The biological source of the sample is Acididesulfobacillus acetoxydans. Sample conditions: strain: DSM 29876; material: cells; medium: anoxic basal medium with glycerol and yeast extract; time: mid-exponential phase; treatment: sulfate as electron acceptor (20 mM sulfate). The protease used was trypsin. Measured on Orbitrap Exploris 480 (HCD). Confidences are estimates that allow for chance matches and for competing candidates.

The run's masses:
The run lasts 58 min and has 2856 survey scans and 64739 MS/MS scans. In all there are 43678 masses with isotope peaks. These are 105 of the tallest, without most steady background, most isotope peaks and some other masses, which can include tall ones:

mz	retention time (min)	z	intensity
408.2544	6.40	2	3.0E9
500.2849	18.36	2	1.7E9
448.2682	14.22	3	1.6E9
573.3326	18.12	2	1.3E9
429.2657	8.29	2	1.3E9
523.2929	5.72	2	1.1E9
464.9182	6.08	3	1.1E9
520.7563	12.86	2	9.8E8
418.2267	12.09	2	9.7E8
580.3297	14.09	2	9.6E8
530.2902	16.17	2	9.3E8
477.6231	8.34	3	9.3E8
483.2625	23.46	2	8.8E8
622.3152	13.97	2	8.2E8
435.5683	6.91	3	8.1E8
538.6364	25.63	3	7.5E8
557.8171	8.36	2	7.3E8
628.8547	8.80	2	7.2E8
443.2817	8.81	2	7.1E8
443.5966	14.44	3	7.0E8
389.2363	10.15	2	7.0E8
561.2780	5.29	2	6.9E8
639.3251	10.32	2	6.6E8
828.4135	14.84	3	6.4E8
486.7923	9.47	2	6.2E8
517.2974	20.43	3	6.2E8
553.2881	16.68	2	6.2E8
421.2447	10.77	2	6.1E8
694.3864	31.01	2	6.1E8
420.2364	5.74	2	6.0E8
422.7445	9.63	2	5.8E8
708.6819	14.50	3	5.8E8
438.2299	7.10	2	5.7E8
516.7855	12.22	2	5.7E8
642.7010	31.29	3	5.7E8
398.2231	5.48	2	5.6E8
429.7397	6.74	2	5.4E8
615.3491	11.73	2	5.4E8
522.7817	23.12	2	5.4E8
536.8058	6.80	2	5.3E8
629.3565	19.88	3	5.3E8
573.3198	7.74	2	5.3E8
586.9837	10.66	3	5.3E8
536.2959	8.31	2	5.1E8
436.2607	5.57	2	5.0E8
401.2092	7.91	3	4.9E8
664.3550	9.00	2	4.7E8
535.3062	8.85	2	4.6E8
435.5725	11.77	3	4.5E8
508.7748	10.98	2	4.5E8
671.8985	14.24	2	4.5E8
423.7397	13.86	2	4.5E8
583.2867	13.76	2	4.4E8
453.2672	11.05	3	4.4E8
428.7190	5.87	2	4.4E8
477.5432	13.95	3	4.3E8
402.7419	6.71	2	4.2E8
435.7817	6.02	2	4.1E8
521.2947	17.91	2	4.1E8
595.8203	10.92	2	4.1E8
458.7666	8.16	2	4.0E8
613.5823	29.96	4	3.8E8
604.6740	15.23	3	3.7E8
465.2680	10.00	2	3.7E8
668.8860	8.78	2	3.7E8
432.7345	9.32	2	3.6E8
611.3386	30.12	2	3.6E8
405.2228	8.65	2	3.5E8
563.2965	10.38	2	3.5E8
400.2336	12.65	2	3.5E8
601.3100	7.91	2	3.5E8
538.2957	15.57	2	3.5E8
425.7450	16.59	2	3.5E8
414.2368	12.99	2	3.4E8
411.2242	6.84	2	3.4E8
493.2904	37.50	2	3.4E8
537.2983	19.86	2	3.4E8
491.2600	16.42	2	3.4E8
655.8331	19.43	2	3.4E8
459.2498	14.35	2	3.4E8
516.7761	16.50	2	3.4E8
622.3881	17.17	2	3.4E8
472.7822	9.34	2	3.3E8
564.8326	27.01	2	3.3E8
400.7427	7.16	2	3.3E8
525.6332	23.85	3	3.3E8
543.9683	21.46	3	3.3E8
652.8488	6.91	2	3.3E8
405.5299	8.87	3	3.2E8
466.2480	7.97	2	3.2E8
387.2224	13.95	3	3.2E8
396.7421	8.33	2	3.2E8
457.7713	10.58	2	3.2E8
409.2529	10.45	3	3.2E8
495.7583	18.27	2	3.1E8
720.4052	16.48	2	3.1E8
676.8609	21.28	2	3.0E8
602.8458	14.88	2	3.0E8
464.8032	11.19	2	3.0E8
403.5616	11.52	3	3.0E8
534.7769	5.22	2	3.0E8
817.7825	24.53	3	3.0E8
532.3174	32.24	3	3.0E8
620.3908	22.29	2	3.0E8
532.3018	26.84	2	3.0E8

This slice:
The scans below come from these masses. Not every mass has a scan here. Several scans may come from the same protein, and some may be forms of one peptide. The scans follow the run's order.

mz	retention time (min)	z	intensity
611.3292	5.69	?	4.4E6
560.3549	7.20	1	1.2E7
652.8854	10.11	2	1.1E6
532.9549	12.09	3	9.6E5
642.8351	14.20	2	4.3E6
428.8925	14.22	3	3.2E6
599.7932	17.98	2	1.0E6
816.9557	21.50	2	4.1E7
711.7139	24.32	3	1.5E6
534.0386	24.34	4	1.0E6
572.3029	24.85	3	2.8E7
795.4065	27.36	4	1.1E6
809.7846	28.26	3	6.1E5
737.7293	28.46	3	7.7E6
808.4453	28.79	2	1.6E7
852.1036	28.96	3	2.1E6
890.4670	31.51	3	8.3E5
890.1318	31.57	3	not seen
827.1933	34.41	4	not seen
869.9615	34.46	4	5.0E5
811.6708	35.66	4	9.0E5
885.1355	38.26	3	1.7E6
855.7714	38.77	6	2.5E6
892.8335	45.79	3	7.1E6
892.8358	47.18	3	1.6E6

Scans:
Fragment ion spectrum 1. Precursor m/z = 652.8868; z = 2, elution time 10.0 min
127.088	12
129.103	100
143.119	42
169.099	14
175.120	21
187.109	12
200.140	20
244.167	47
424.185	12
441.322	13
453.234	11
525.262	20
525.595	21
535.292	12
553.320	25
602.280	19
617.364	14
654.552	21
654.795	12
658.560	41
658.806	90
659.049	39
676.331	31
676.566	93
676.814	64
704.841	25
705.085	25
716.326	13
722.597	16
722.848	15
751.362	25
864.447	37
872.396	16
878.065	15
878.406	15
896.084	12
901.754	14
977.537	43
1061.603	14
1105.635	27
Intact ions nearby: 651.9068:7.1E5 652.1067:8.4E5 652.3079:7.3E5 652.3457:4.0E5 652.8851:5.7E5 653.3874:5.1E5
Candidate: AKKLLSEAGYPK
Match confidence: 99%
Source protein: Periplasmic oligopeptide-binding protein (DEACI_1014, A0A8S0WWL1)
Peak identities:
129.103	y1-H2O
200.140	b2
244.167	y2
441.322	b4
535.292	y5
553.320	y10(2+)
617.364	y11(2+)
751.362	y7
864.447	y8
977.537	y9
1061.603	b10
1105.635	y10

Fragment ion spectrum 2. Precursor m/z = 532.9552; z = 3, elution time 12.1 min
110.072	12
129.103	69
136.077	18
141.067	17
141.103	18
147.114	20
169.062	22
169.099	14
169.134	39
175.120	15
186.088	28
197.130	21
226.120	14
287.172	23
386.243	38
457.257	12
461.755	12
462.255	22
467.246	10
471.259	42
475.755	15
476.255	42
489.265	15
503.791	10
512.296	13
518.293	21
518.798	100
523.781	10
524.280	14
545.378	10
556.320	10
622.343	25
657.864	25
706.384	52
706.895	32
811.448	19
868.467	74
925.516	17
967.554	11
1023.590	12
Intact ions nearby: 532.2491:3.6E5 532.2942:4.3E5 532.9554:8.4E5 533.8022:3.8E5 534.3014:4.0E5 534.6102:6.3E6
Candidate: ANPAGYSYDLAKAKK
Match confidence: 90%
Source protein: Periplasmic oligopeptide-binding protein (DEACI_1014, A0A8S0WWL1)
Peak identities:
129.103	y1-H2O
136.077	immonium Y
147.114	y1
169.062	b2-NH3
186.088	b2
226.120	internal PAG
471.259	y13(3+)
503.791	y9-NH3(2+)
512.296	y9(2+)
545.378	y5
622.343	y11(2+)
657.864	y12(2+)
706.384	y13(2+)
1023.590	y9

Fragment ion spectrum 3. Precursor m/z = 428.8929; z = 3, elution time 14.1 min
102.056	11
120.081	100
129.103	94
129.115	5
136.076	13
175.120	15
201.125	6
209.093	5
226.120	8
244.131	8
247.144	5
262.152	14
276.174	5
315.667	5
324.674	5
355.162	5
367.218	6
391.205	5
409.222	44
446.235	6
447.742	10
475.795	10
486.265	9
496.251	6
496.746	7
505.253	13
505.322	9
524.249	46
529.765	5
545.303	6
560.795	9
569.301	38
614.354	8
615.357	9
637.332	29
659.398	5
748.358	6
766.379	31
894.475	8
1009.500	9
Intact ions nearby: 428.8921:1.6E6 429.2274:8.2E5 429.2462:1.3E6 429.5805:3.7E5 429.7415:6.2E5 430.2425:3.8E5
Candidate: FKDKELDFSR
Match confidence: 99%
Source protein: Periplasmic oligopeptide-binding protein (DEACI_1014, A0A8S0WWL1)
Peak identities:
102.056	immonium E
120.081	immonium F
129.115	immonium R
175.120	y1
244.131	internal KD
262.152	y2
276.174	b2
315.667	b5-H2O(2+)
324.674	b5(2+)
391.205	y3-H2O
409.222	y3
447.742	y7(2+)
496.251	y8-H2O(2+)
496.746	y8-NH3(2+)
505.253	y8(2+)
524.249	y4
560.795	y9-NH3(2+)
569.301	y9(2+)
637.332	y5
748.358	y6-H2O
766.379	y6
894.475	y7
1009.500	y8

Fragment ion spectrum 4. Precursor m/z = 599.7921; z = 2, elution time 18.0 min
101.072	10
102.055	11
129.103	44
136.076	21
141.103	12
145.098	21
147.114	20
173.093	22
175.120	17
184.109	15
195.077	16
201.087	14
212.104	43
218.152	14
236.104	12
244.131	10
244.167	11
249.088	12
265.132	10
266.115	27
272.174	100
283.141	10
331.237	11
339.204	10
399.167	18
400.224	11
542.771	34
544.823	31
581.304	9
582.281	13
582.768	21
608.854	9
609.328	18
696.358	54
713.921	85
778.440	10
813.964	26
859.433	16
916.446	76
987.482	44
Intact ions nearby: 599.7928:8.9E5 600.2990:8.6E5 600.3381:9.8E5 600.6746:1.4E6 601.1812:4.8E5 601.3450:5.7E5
Candidate: NPAGYSYDLAK
Match confidence: 99%
Source protein: Periplasmic oligopeptide-binding protein (DEACI_1014, A0A8S0WWL1)
Peak identities:
129.103	y1-H2O
136.076	immonium Y
147.114	y1
184.109	a2
195.077	b2-NH3
212.104	b2
218.152	y2
265.132	b3-H2O
266.115	b3-NH3
283.141	b3
331.237	y3
542.771	y10(2+)
609.328	y5
696.358	y6
916.446	y8
987.482	y9

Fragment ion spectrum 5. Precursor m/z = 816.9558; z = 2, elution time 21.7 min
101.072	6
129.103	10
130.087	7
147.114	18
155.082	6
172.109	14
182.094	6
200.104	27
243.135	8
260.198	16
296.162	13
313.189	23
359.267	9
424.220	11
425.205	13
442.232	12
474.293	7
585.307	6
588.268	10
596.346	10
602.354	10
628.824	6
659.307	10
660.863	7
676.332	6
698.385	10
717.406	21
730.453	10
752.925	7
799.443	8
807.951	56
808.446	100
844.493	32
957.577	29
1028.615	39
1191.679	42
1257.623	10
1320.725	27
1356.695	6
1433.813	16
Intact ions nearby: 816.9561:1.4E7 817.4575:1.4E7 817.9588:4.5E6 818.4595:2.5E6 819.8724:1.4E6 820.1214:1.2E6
Candidate: QALEYAINKQDVLK
Match confidence: 99%
Source protein: Periplasmic oligopeptide-binding protein (DEACI_1014, A0A8S0WWL1)
Peak identities:
101.072	a1
129.103	y1-H2O
130.087	y1-NH3
147.114	y1
172.109	a2
182.094	b2-H2O
200.104	b2
243.135	internal LE
260.198	y2
296.162	b3-NH3
313.189	b3
359.267	y3
424.220	b4-H2O
425.205	b4-NH3
442.232	b4
474.293	y4
588.268	b5-NH3
596.346	y10(2+)
602.354	y5
628.824	b11-H2O(2+)
659.307	b6-NH3
660.863	y11(2+)
676.332	b6
717.406	y12(2+)
730.453	y6
752.925	y13(2+)
807.951	precursor-H2O(2+)
808.446	precursor-NH3(2+)
844.493	y7
957.577	y8
1028.615	y9
1191.679	y10
1257.623	b11-NH3
1320.725	y11
1356.695	b12-NH3
1433.813	y12

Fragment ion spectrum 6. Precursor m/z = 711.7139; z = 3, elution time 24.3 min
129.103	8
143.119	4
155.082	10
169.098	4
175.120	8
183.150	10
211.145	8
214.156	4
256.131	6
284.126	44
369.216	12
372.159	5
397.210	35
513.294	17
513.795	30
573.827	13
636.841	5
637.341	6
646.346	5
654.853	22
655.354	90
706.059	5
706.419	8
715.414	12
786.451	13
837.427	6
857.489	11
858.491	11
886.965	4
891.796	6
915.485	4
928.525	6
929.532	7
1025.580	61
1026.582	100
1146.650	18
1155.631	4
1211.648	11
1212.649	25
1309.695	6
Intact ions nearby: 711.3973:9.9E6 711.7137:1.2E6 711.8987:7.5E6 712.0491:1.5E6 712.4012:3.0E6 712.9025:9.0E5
Candidate: QIM(ox)EDAAIVPIYHSKVFR
Match confidence: 60%
Source protein: Periplasmic oligopeptide-binding protein (DEACI_1014, A0A8S0WWL1), if the peptide is right
Peak identities:
175.120	y1
214.156	a2
372.159	b3-NH3
573.827	y9(2+)
706.419	y12-H2O(2+)
715.414	y12(2+)
1146.650	y9
Another precursor seems to contribute: IPGEPAAAAQELVR, charge 2, m/z 711.39; its peaks: b2 211.145, b4 397.210, y7 786.451, y8 857.489, y9 928.525, y10 1025.580

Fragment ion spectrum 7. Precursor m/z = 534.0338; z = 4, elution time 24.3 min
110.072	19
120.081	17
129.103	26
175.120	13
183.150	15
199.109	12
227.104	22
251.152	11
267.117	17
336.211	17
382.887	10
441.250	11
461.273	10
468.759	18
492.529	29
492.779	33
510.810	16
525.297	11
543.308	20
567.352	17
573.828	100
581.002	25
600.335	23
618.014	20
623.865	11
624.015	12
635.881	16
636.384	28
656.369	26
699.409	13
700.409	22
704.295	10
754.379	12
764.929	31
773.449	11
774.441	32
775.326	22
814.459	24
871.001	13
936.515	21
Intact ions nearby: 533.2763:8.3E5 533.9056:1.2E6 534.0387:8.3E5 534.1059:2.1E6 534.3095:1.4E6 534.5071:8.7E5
Candidate: QIM(ox)EDAAIVPIYHSKVFR
Match confidence: 90%
Source protein: Periplasmic oligopeptide-binding protein (DEACI_1014, A0A8S0WWL1)
Peak identities:
110.072	immonium H
120.081	immonium F
175.120	y1
382.887	y9(3+)
468.759	y7(2+)
525.297	y8(2+)
573.828	y9(2+)
636.384	y5
704.295	b6
773.449	y6
775.326	b7
936.515	y7

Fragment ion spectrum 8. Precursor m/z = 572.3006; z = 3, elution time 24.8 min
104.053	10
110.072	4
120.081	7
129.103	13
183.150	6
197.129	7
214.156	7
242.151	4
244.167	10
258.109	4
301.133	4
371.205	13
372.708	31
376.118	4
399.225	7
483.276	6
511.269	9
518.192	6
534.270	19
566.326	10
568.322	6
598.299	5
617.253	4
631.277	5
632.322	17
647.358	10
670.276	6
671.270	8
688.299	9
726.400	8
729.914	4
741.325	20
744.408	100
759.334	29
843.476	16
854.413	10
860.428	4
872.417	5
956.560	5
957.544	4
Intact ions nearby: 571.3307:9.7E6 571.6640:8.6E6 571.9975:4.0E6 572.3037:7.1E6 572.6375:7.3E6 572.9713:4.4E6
Candidate: QIMEDAAIVPIYHSK
Match confidence: 99%
Source protein: Periplasmic oligopeptide-binding protein (DEACI_1014, A0A8S0WWL1)
Peak identities:
104.053	immonium M
110.072	immonium H
129.103	y1-H2O
197.129	internal VP
214.156	a2
242.151	b2
258.109	internal DAA
301.133	internal YH
371.205	y3
372.708	y6(2+)
376.118	internal MED
511.269	internal PIYH
534.270	y4
598.299	internal PIYHS
647.358	y5
671.270	b6-NH3
688.299	b6
726.400	y6-H2O
741.325	b7-H2O
744.408	y6
759.334	b7
843.476	y7
854.413	b8-H2O
872.417	b8
956.560	y8

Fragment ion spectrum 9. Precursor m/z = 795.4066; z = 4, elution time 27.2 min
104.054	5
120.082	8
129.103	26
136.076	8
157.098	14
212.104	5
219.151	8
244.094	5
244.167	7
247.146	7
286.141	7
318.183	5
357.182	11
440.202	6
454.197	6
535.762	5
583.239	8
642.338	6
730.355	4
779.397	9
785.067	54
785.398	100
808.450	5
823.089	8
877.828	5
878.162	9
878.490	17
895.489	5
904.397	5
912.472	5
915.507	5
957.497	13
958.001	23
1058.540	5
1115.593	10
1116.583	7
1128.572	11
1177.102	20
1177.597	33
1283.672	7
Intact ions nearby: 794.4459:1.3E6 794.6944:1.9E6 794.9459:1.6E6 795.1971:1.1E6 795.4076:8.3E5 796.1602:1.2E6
Candidate: GVEANEILPPNMPGYKANPAGYSYDLAKAK
Match confidence: 90%
Source protein: Periplasmic oligopeptide-binding protein (DEACI_1014, A0A8S0WWL1)
Peak identities:
104.054	immonium M
129.103	a2
136.076	immonium Y
157.098	b2
212.104	internal PN
244.094	internal NE
286.141	b3
357.182	b4
440.202	internal PPNM
454.197	b5-NH3
583.239	b6-NH3
642.338	y12(2+)
785.067	y22(3+)
785.398	y22(3+) 13C
808.450	y7
895.489	y8
957.497	y18(2+)
958.001	y18(2+) 13C
1058.540	y9
1115.593	y10
1116.583	b11-H2O
1128.572	y21(2+)
1177.102	y22(2+)
1177.597	y22(2+) 13C
1283.672	y12

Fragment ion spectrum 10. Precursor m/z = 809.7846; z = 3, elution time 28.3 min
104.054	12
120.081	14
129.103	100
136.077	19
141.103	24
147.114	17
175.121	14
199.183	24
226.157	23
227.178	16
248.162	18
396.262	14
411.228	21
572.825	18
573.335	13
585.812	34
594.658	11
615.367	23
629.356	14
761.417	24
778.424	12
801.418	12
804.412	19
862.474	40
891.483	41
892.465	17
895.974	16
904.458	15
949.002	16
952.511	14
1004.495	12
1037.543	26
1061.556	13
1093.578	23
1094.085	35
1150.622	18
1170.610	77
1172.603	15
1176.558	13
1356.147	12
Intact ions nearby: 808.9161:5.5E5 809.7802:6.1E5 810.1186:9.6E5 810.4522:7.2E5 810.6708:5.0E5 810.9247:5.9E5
Candidate: KLLSEAGYPKGLPGTYDLIYTK
Match confidence: 90%
Source protein: Periplasmic oligopeptide-binding protein (DEACI_1014, A0A8S0WWL1)
Peak identities:
129.103	y1-H2O
136.077	immonium Y
147.114	y1
248.162	y2
396.262	internal PKGL
411.228	y3
572.825	b11(2+)
585.812	y10(2+)
862.474	b8
895.974	b17(2+)
952.511	b18(2+)
1093.578	y20(2+)
1094.085	y20(2+) 13C
1170.610	y10

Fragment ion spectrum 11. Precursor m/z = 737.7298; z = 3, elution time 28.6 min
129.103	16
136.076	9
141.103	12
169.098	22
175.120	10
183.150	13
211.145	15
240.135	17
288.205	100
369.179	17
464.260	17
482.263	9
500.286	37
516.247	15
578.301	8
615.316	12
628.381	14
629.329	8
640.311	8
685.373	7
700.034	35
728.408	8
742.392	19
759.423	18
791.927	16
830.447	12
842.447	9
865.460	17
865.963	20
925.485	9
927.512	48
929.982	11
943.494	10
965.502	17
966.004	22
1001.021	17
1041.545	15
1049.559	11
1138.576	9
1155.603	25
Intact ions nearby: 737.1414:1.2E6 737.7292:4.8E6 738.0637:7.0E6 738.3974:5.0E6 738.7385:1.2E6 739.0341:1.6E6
Candidate: IPAAEFVNTINNPAMKPDIR
Match confidence: 99%
Source protein: Periplasmic oligopeptide-binding protein (DEACI_1014, A0A8S0WWL1)
Peak identities:
141.103	internal PA-CO
169.098	internal PA
175.120	y1
183.150	a2
211.145	b2
240.135	internal PAA
288.205	y2
369.179	internal PAAE
464.260	y8(2+)
482.263	b5
500.286	y4
516.247	internal PAAEF
578.301	y10(2+)
615.316	internal PAAEFV
628.381	y5
629.329	b6
640.311	internal PAMKPD
685.373	y12(2+)
700.034	y19(3+)
728.408	b7
742.392	y13(2+)
759.423	y6
791.927	y14(2+)
842.447	b8
865.460	y15(2+)
865.963	y15(2+) 13C
925.485	b9-H2O
927.512	y8
929.982	y16(2+)
943.494	b9
965.502	y17(2+)
966.004	y17(2+) 13C
1001.021	y18(2+)
1138.576	y10-NH3
1155.603	y10

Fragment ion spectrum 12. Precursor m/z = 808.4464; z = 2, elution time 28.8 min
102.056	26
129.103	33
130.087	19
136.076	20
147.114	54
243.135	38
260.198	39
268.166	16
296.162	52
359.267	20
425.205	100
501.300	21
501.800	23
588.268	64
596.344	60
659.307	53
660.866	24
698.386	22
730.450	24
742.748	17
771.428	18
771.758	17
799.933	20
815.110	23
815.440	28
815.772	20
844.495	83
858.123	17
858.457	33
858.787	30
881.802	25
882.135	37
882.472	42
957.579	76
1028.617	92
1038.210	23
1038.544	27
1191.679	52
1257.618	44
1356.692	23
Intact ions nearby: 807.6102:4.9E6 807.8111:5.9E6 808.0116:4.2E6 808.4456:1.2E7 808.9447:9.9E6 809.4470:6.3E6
Relative to scan 5, the neutral mass is about 17.02 Da lighter. Shared peaks include scan 5's y3, y6, y7, y8, y9, y10, y10(2+) and y11(2+). Moved by the same mass: that scan's b3 to 296.162, b4 to 425.205, b6 to 659.307.
Candidate: (pyro)-QALEYAINKQDVLK
Match confidence: 99%
Source protein: Periplasmic oligopeptide-binding protein (DEACI_1014, A0A8S0WWL1)
Peak identities:
102.056	immonium E
129.103	y1-H2O
130.087	y1-NH3
136.076	immonium Y
147.114	y1
243.135	internal LE
260.198	y2
268.166	a3
296.162	b3
359.267	y3
425.205	b4
588.268	b5
596.344	y10(2+)
659.307	b6
660.866	y11(2+)
730.450	y6
799.933	precursor-NH3(2+)
844.495	y7
957.579	y8
1028.617	y9
1191.679	y10
1257.618	b11
1356.692	b12

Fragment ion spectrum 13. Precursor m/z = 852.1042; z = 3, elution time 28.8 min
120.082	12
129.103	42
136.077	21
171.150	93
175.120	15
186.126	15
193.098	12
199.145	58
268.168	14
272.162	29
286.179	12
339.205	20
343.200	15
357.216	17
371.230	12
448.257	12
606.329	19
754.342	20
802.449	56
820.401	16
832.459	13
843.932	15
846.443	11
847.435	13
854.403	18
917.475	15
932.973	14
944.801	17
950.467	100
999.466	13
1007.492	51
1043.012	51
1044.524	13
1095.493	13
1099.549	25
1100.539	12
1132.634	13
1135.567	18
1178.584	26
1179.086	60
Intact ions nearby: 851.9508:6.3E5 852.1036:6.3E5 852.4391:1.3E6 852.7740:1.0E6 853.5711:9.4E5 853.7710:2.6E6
Candidate: VVSALANPYSSADFSKDPVGTGPFK
Match confidence: 90%
Source protein: Periplasmic oligopeptide-binding protein (DEACI_1014, A0A8S0WWL1)
Peak identities:
120.082	immonium F
129.103	y1-H2O
136.077	immonium Y
171.150	a2
199.145	b2
268.168	b3-H2O
272.162	internal SAL
286.179	b3
339.205	b4-H2O
343.200	internal SALA
357.216	b4
371.230	internal VSAL
448.257	y4
606.329	y6
802.449	y8
820.401	y16(2+)
846.443	precursor-NH3(3+)
917.475	y9
950.467	y18(2+)
1007.492	y19(2+)
1043.012	y20(2+)
1099.549	y21(2+)
1178.584	y23(2+)
1179.086	y23(2+) 13C

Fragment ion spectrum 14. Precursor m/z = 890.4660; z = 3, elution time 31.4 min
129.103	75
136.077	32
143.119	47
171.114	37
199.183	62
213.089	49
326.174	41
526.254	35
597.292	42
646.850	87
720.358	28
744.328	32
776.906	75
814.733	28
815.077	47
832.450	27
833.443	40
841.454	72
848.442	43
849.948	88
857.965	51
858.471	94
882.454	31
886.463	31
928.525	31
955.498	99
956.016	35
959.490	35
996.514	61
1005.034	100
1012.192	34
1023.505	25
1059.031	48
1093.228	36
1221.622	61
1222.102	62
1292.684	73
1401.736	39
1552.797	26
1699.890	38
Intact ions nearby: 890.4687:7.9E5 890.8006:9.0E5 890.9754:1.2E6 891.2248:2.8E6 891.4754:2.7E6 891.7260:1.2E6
Candidate: IIPDLAEAM(ox)PTVSNNGTTYTFKLR with an M+1 precursor
Match confidence: 90%
Source protein: Periplasmic oligopeptide-binding protein (DEACI_1014, A0A8S0WWL1)
Peak identities:
136.077	immonium Y
199.183	a2
841.454	y15-NH3(2+)
849.948	y15(2+)
928.525	y7
1023.505	y18(2+)
1059.031	y19(2+)
1221.622	y22(2+)
1401.736	y12

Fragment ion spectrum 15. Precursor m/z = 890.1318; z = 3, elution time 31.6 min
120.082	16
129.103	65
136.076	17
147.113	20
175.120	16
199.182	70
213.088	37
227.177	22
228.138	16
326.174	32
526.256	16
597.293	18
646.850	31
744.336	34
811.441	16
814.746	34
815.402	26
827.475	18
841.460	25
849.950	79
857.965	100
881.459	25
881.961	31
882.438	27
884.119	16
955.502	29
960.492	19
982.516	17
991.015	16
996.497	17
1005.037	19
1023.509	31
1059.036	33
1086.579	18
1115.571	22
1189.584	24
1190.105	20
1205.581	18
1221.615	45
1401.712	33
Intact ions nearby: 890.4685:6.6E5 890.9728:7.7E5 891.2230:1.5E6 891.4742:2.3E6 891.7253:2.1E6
Candidate: IIPDLAEAM(ox)PTVSNNGTTYTFKLR
Match confidence: 90%
Source protein: Periplasmic oligopeptide-binding protein (DEACI_1014, A0A8S0WWL1)
Peak identities:
120.082	immonium F
136.076	immonium Y
175.120	y1
199.182	a2
227.177	b2
326.174	internal IPD
526.256	internal PDLAE
597.293	internal PDLAEA
814.746	y22(3+)
827.475	y6
849.950	y15(2+)
884.119	precursor-H2O(3+)
1023.509	y18(2+)
1059.036	y19(2+)
1115.571	y20(2+)
1221.615	y22(2+)
1401.712	y12

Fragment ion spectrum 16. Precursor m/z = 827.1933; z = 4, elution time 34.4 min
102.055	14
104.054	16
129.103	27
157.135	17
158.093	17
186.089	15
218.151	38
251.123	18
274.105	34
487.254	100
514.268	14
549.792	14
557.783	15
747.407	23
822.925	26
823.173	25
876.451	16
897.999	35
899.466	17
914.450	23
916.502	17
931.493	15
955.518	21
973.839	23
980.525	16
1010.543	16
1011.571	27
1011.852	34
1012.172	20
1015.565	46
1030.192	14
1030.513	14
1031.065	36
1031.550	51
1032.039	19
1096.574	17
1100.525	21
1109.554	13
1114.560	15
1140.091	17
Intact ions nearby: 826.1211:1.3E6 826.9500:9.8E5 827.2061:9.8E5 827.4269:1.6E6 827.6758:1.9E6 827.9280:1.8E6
Candidate: NATVDKLLNEAVQN(deam)PNLDQVIPTYHKIEK
Match confidence: 40%
Other contenders: NATVDKLLNEAVQ(deam)NPNLDQVIPTYHKIEK, 5%
Source protein: Periplasmic oligopeptide-binding protein (DEACI_1014, A0A8S0WWL1), if the peptide is right
Peak identities (top candidate):
102.055	immonium E
129.103	y1-H2O
158.093	a2
186.089	b2
549.792	b10(2+)
897.999	y15(2+)
955.518	y16(2+)
1010.543	y17-H2O(2+)
1015.565	y8

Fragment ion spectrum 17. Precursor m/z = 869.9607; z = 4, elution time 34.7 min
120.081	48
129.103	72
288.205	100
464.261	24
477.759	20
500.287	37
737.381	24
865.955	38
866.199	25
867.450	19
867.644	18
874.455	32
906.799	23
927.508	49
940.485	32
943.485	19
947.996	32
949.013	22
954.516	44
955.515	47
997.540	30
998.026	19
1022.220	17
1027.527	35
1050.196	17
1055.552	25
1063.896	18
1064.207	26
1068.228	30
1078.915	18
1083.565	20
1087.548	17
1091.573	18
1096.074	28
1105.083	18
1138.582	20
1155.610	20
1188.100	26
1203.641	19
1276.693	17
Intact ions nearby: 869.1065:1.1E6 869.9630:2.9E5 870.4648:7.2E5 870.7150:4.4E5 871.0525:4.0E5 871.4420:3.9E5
Compared with scan 11, the neutral mass is about 1265.65 Da heavier. Recurring here: scan 11's y2, y4, y8, y8(2+) and y10.
Candidate: FKDKELDFSRIPAAEFVNTINNPAMKPDIR
Match confidence: 90%
Source protein: Periplasmic oligopeptide-binding protein (DEACI_1014, A0A8S0WWL1)
Peak identities:
120.081	immonium F
288.205	y2
464.261	y8(2+)
500.287	y4
865.955	b15-NH3(2+)
874.455	b15(2+)
906.799	b24(3+)
927.508	y8
947.996	b16(2+)
997.540	b17(2+)
1063.896	b28(3+)
1096.074	b19-H2O(2+)
1105.083	b19(2+)
1138.582	y10-NH3
1155.610	y10

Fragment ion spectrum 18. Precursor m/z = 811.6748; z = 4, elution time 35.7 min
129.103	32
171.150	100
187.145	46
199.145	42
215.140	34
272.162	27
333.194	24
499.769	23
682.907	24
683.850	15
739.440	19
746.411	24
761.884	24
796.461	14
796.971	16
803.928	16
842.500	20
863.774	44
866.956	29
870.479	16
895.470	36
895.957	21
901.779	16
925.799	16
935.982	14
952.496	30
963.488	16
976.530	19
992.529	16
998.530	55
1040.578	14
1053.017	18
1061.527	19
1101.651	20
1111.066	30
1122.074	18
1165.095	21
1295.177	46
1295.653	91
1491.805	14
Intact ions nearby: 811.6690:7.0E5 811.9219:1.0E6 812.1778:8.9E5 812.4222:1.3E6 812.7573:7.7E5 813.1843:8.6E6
Relative to scan 13, this peptide measures about 689.38 Da heavier. Recurring here: that scan's b2. Moved by the same mass, divided by the ion's charge: scan 13's y8 to 1491.805 (y13 here), y16(2+) to 1165.095 (y21(2+) here).
Candidate: VVSALANPYSSADFSKDPVGTGPFKFVEWK
Match confidence: 90%
Source protein: Periplasmic oligopeptide-binding protein (DEACI_1014, A0A8S0WWL1)
Peak identities:
129.103	y1-H2O
171.150	a2
199.145	b2
272.162	internal SAL
333.194	y2
746.411	y13(2+)
803.928	y14(2+)
863.774	y23(3+)
901.779	y24(3+)
1122.074	b23-H2O(2+)
1165.095	y21(2+)
1491.805	y13

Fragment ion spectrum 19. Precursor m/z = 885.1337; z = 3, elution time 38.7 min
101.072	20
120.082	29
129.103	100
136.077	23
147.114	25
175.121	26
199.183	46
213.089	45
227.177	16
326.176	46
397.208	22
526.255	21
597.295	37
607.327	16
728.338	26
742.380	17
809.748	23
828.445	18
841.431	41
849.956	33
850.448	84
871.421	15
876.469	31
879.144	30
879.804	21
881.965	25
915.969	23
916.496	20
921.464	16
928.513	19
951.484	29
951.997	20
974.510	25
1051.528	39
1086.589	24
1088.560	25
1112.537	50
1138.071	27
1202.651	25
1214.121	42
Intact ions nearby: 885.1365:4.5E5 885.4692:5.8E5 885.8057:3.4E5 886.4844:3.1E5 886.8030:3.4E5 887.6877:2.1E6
Compared with scan 15, this peptide measures about 14.99 Da lighter. The peaks in common include that scan's b2 and y1. Shifted by that mass, divided by the ion's charge: scan 15's y19(2+) to 1051.528, y22(2+) to 1214.121, y22(3+) to 809.748.
Candidate: IIPDLAEAMPTVSNN(deam)GTTYTFKLR
Match confidence: 80%
Other contenders: IIPDLAEAMPTVSN(deam)NGTTYTFKLR, 10%
Source protein: Periplasmic oligopeptide-binding protein (DEACI_1014, A0A8S0WWL1)
Peak identities (top candidate):
120.082	immonium F
136.077	immonium Y
175.121	y1
199.183	a2
227.177	b2
326.176	internal IPD
526.255	internal PDLAE
597.295	internal PDLAEA
742.380	y13-H2O(2+)
809.748	y22(3+)
841.431	y15-H2O(2+)
850.448	y15(2+)
879.144	precursor-H2O(3+)
915.969	y16(2+)
951.484	y17(2+)
1051.528	y19(2+)
1086.589	y9
1214.121	y22(2+)

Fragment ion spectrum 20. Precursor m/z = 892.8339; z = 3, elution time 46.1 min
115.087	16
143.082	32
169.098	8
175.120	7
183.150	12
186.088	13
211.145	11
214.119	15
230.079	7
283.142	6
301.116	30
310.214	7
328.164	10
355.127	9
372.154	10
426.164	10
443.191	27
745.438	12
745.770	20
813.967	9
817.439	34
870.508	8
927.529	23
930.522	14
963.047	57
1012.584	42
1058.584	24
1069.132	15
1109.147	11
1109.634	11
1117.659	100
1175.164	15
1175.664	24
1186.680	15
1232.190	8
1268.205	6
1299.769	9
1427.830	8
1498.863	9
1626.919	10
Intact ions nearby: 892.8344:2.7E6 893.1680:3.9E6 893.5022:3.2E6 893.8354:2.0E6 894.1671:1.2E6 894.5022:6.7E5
Candidate: AAANDPIVANIQAQLKQIGMNVQLR
Match confidence: 99%
Source protein: Periplasmic oligopeptide-binding protein (DEACI_1014, A0A8S0WWL1)
Peak identities:
115.087	a2
143.082	b2
175.120	y1
183.150	internal PI-CO
186.088	internal AN
211.145	internal PI
214.119	b3
230.079	internal ND
301.116	internal AND
310.214	internal PIV
328.164	b4
372.154	internal AAND
426.164	b5-NH3
443.191	b5
813.967	y14(2+)
817.439	y7
870.508	y15(2+)
927.529	y16(2+)
930.522	y8
963.047	y17(2+)
1012.584	y18(2+)
1058.584	y9
1069.132	y19(2+)
1109.147	y20-NH3(2+)
1117.659	y20(2+)
1175.164	y21(2+)
1175.664	y21(2+) 13C
1186.680	y10
1232.190	y22(2+)
1299.769	y11
1427.830	y12
1498.863	y13
1626.919	y14

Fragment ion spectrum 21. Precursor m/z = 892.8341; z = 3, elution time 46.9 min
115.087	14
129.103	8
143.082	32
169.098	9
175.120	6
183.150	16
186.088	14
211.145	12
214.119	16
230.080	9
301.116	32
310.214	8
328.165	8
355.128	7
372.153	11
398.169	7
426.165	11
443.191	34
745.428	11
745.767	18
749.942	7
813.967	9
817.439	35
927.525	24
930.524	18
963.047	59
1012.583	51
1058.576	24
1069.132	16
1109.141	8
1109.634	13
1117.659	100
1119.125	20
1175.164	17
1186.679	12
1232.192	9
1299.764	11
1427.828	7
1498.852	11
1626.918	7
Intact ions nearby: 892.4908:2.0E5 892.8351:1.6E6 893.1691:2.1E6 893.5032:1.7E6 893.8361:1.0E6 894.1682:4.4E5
Same precursor as scan 20. Recurring here: scan 20's y14(2+), y16(2+), y17(2+), y18(2+), y19(2+), y20(2+), y21(2+) and y22(2+).
Candidate: AAANDPIVANIQAQLKQIGMNVQLR
Match confidence: 99%
Source protein: Periplasmic oligopeptide-binding protein (DEACI_1014, A0A8S0WWL1)
Peak identities:
115.087	a2
143.082	b2
175.120	y1
183.150	internal PI-CO
186.088	internal AN
211.145	internal PI
214.119	b3
230.080	internal ND
301.116	internal AND
310.214	internal PIV
328.165	b4
372.153	internal AAND
398.169	internal ANDP
426.165	b5-NH3
443.191	b5
749.942	y13(2+)
813.967	y14(2+)
817.439	y7
927.525	y16(2+)
930.524	y8
963.047	y17(2+)
1012.583	y18(2+)
1058.576	y9
1069.132	y19(2+)
1109.141	y20-NH3(2+)
1109.634	y20-NH3(2+) 13C
1117.659	y20(2+)
1175.164	y21(2+)
1186.679	y10
1232.192	y22(2+)
1299.764	y11
1427.828	y12
1498.852	y13
1626.918	y14

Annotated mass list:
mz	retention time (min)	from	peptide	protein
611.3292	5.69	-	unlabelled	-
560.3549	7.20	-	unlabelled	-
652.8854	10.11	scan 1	AKKLLSEAGYPK	Periplasmic oligopeptide-binding protein (A0A8S0WWL1)
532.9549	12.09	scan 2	ANPAGYSYDLAKAKK	Periplasmic oligopeptide-binding protein (A0A8S0WWL1)
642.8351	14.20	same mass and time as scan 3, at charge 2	FKDKELDFSR	Periplasmic oligopeptide-binding protein (A0A8S0WWL1)
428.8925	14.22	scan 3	FKDKELDFSR	Periplasmic oligopeptide-binding protein (A0A8S0WWL1)
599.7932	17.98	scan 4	NPAGYSYDLAK	Periplasmic oligopeptide-binding protein (A0A8S0WWL1)
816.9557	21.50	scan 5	QALEYAINKQDVLK	Periplasmic oligopeptide-binding protein (A0A8S0WWL1)
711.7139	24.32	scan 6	QIM(ox)EDAAIVPIYHSKVFR (uncertain)	Periplasmic oligopeptide-binding protein (A0A8S0WWL1), if the peptide is right
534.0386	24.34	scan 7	QIM(ox)EDAAIVPIYHSKVFR	Periplasmic oligopeptide-binding protein (A0A8S0WWL1)
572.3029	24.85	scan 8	QIMEDAAIVPIYHSK	Periplasmic oligopeptide-binding protein (A0A8S0WWL1)
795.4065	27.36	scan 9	GVEANEILPPNMPGYKANPAGYSYDLAKAK	Periplasmic oligopeptide-binding protein (A0A8S0WWL1)
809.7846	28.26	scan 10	KLLSEAGYPKGLPGTYDLIYTK	Periplasmic oligopeptide-binding protein (A0A8S0WWL1)
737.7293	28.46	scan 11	IPAAEFVNTINNPAMKPDIR	Periplasmic oligopeptide-binding protein (A0A8S0WWL1)
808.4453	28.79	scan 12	(pyro)-QALEYAINKQDVLK	Periplasmic oligopeptide-binding protein (A0A8S0WWL1)
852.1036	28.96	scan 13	VVSALANPYSSADFSKDPVGTGPFK	Periplasmic oligopeptide-binding protein (A0A8S0WWL1)
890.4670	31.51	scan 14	IIPDLAEAM(ox)PTVSNNGTTYTFKLR with an M+1 precursor	Periplasmic oligopeptide-binding protein (A0A8S0WWL1)
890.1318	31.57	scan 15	IIPDLAEAM(ox)PTVSNNGTTYTFKLR	Periplasmic oligopeptide-binding protein (A0A8S0WWL1)
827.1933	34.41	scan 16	NATVDKLLNEAVQN(deam)PNLDQVIPTYHKIEK (only a guess)	Periplasmic oligopeptide-binding protein (A0A8S0WWL1), if the peptide is right
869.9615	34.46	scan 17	FKDKELDFSRIPAAEFVNTINNPAMKPDIR	Periplasmic oligopeptide-binding protein (A0A8S0WWL1)
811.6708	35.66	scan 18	VVSALANPYSSADFSKDPVGTGPFKFVEWK	Periplasmic oligopeptide-binding protein (A0A8S0WWL1)
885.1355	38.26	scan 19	IIPDLAEAMPTVSNN(deam)GTTYTFKLR (site uncertain)	Periplasmic oligopeptide-binding protein (A0A8S0WWL1)
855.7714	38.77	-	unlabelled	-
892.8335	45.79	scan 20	AAANDPIVANIQAQLKQIGMNVQLR	Periplasmic oligopeptide-binding protein (A0A8S0WWL1)
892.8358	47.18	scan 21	AAANDPIVANIQAQLKQIGMNVQLR	Periplasmic oligopeptide-binding protein (A0A8S0WWL1)

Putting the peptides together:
- Scans 1, 2, 3, 4, 5, 7, 8, 9, 10, 11, 12, 13, 14, 15, 17, 18, 19, 20 and 21: 15 peptides of Periplasmic oligopeptide-binding protein (DEACI_1014, A0A8S0WWL1). These scans cover residues 98-121, 212-241, 285-314, 340-353, 359-435 and 517-534 of its 569 residues. Scans 6 and 16 may belong here too.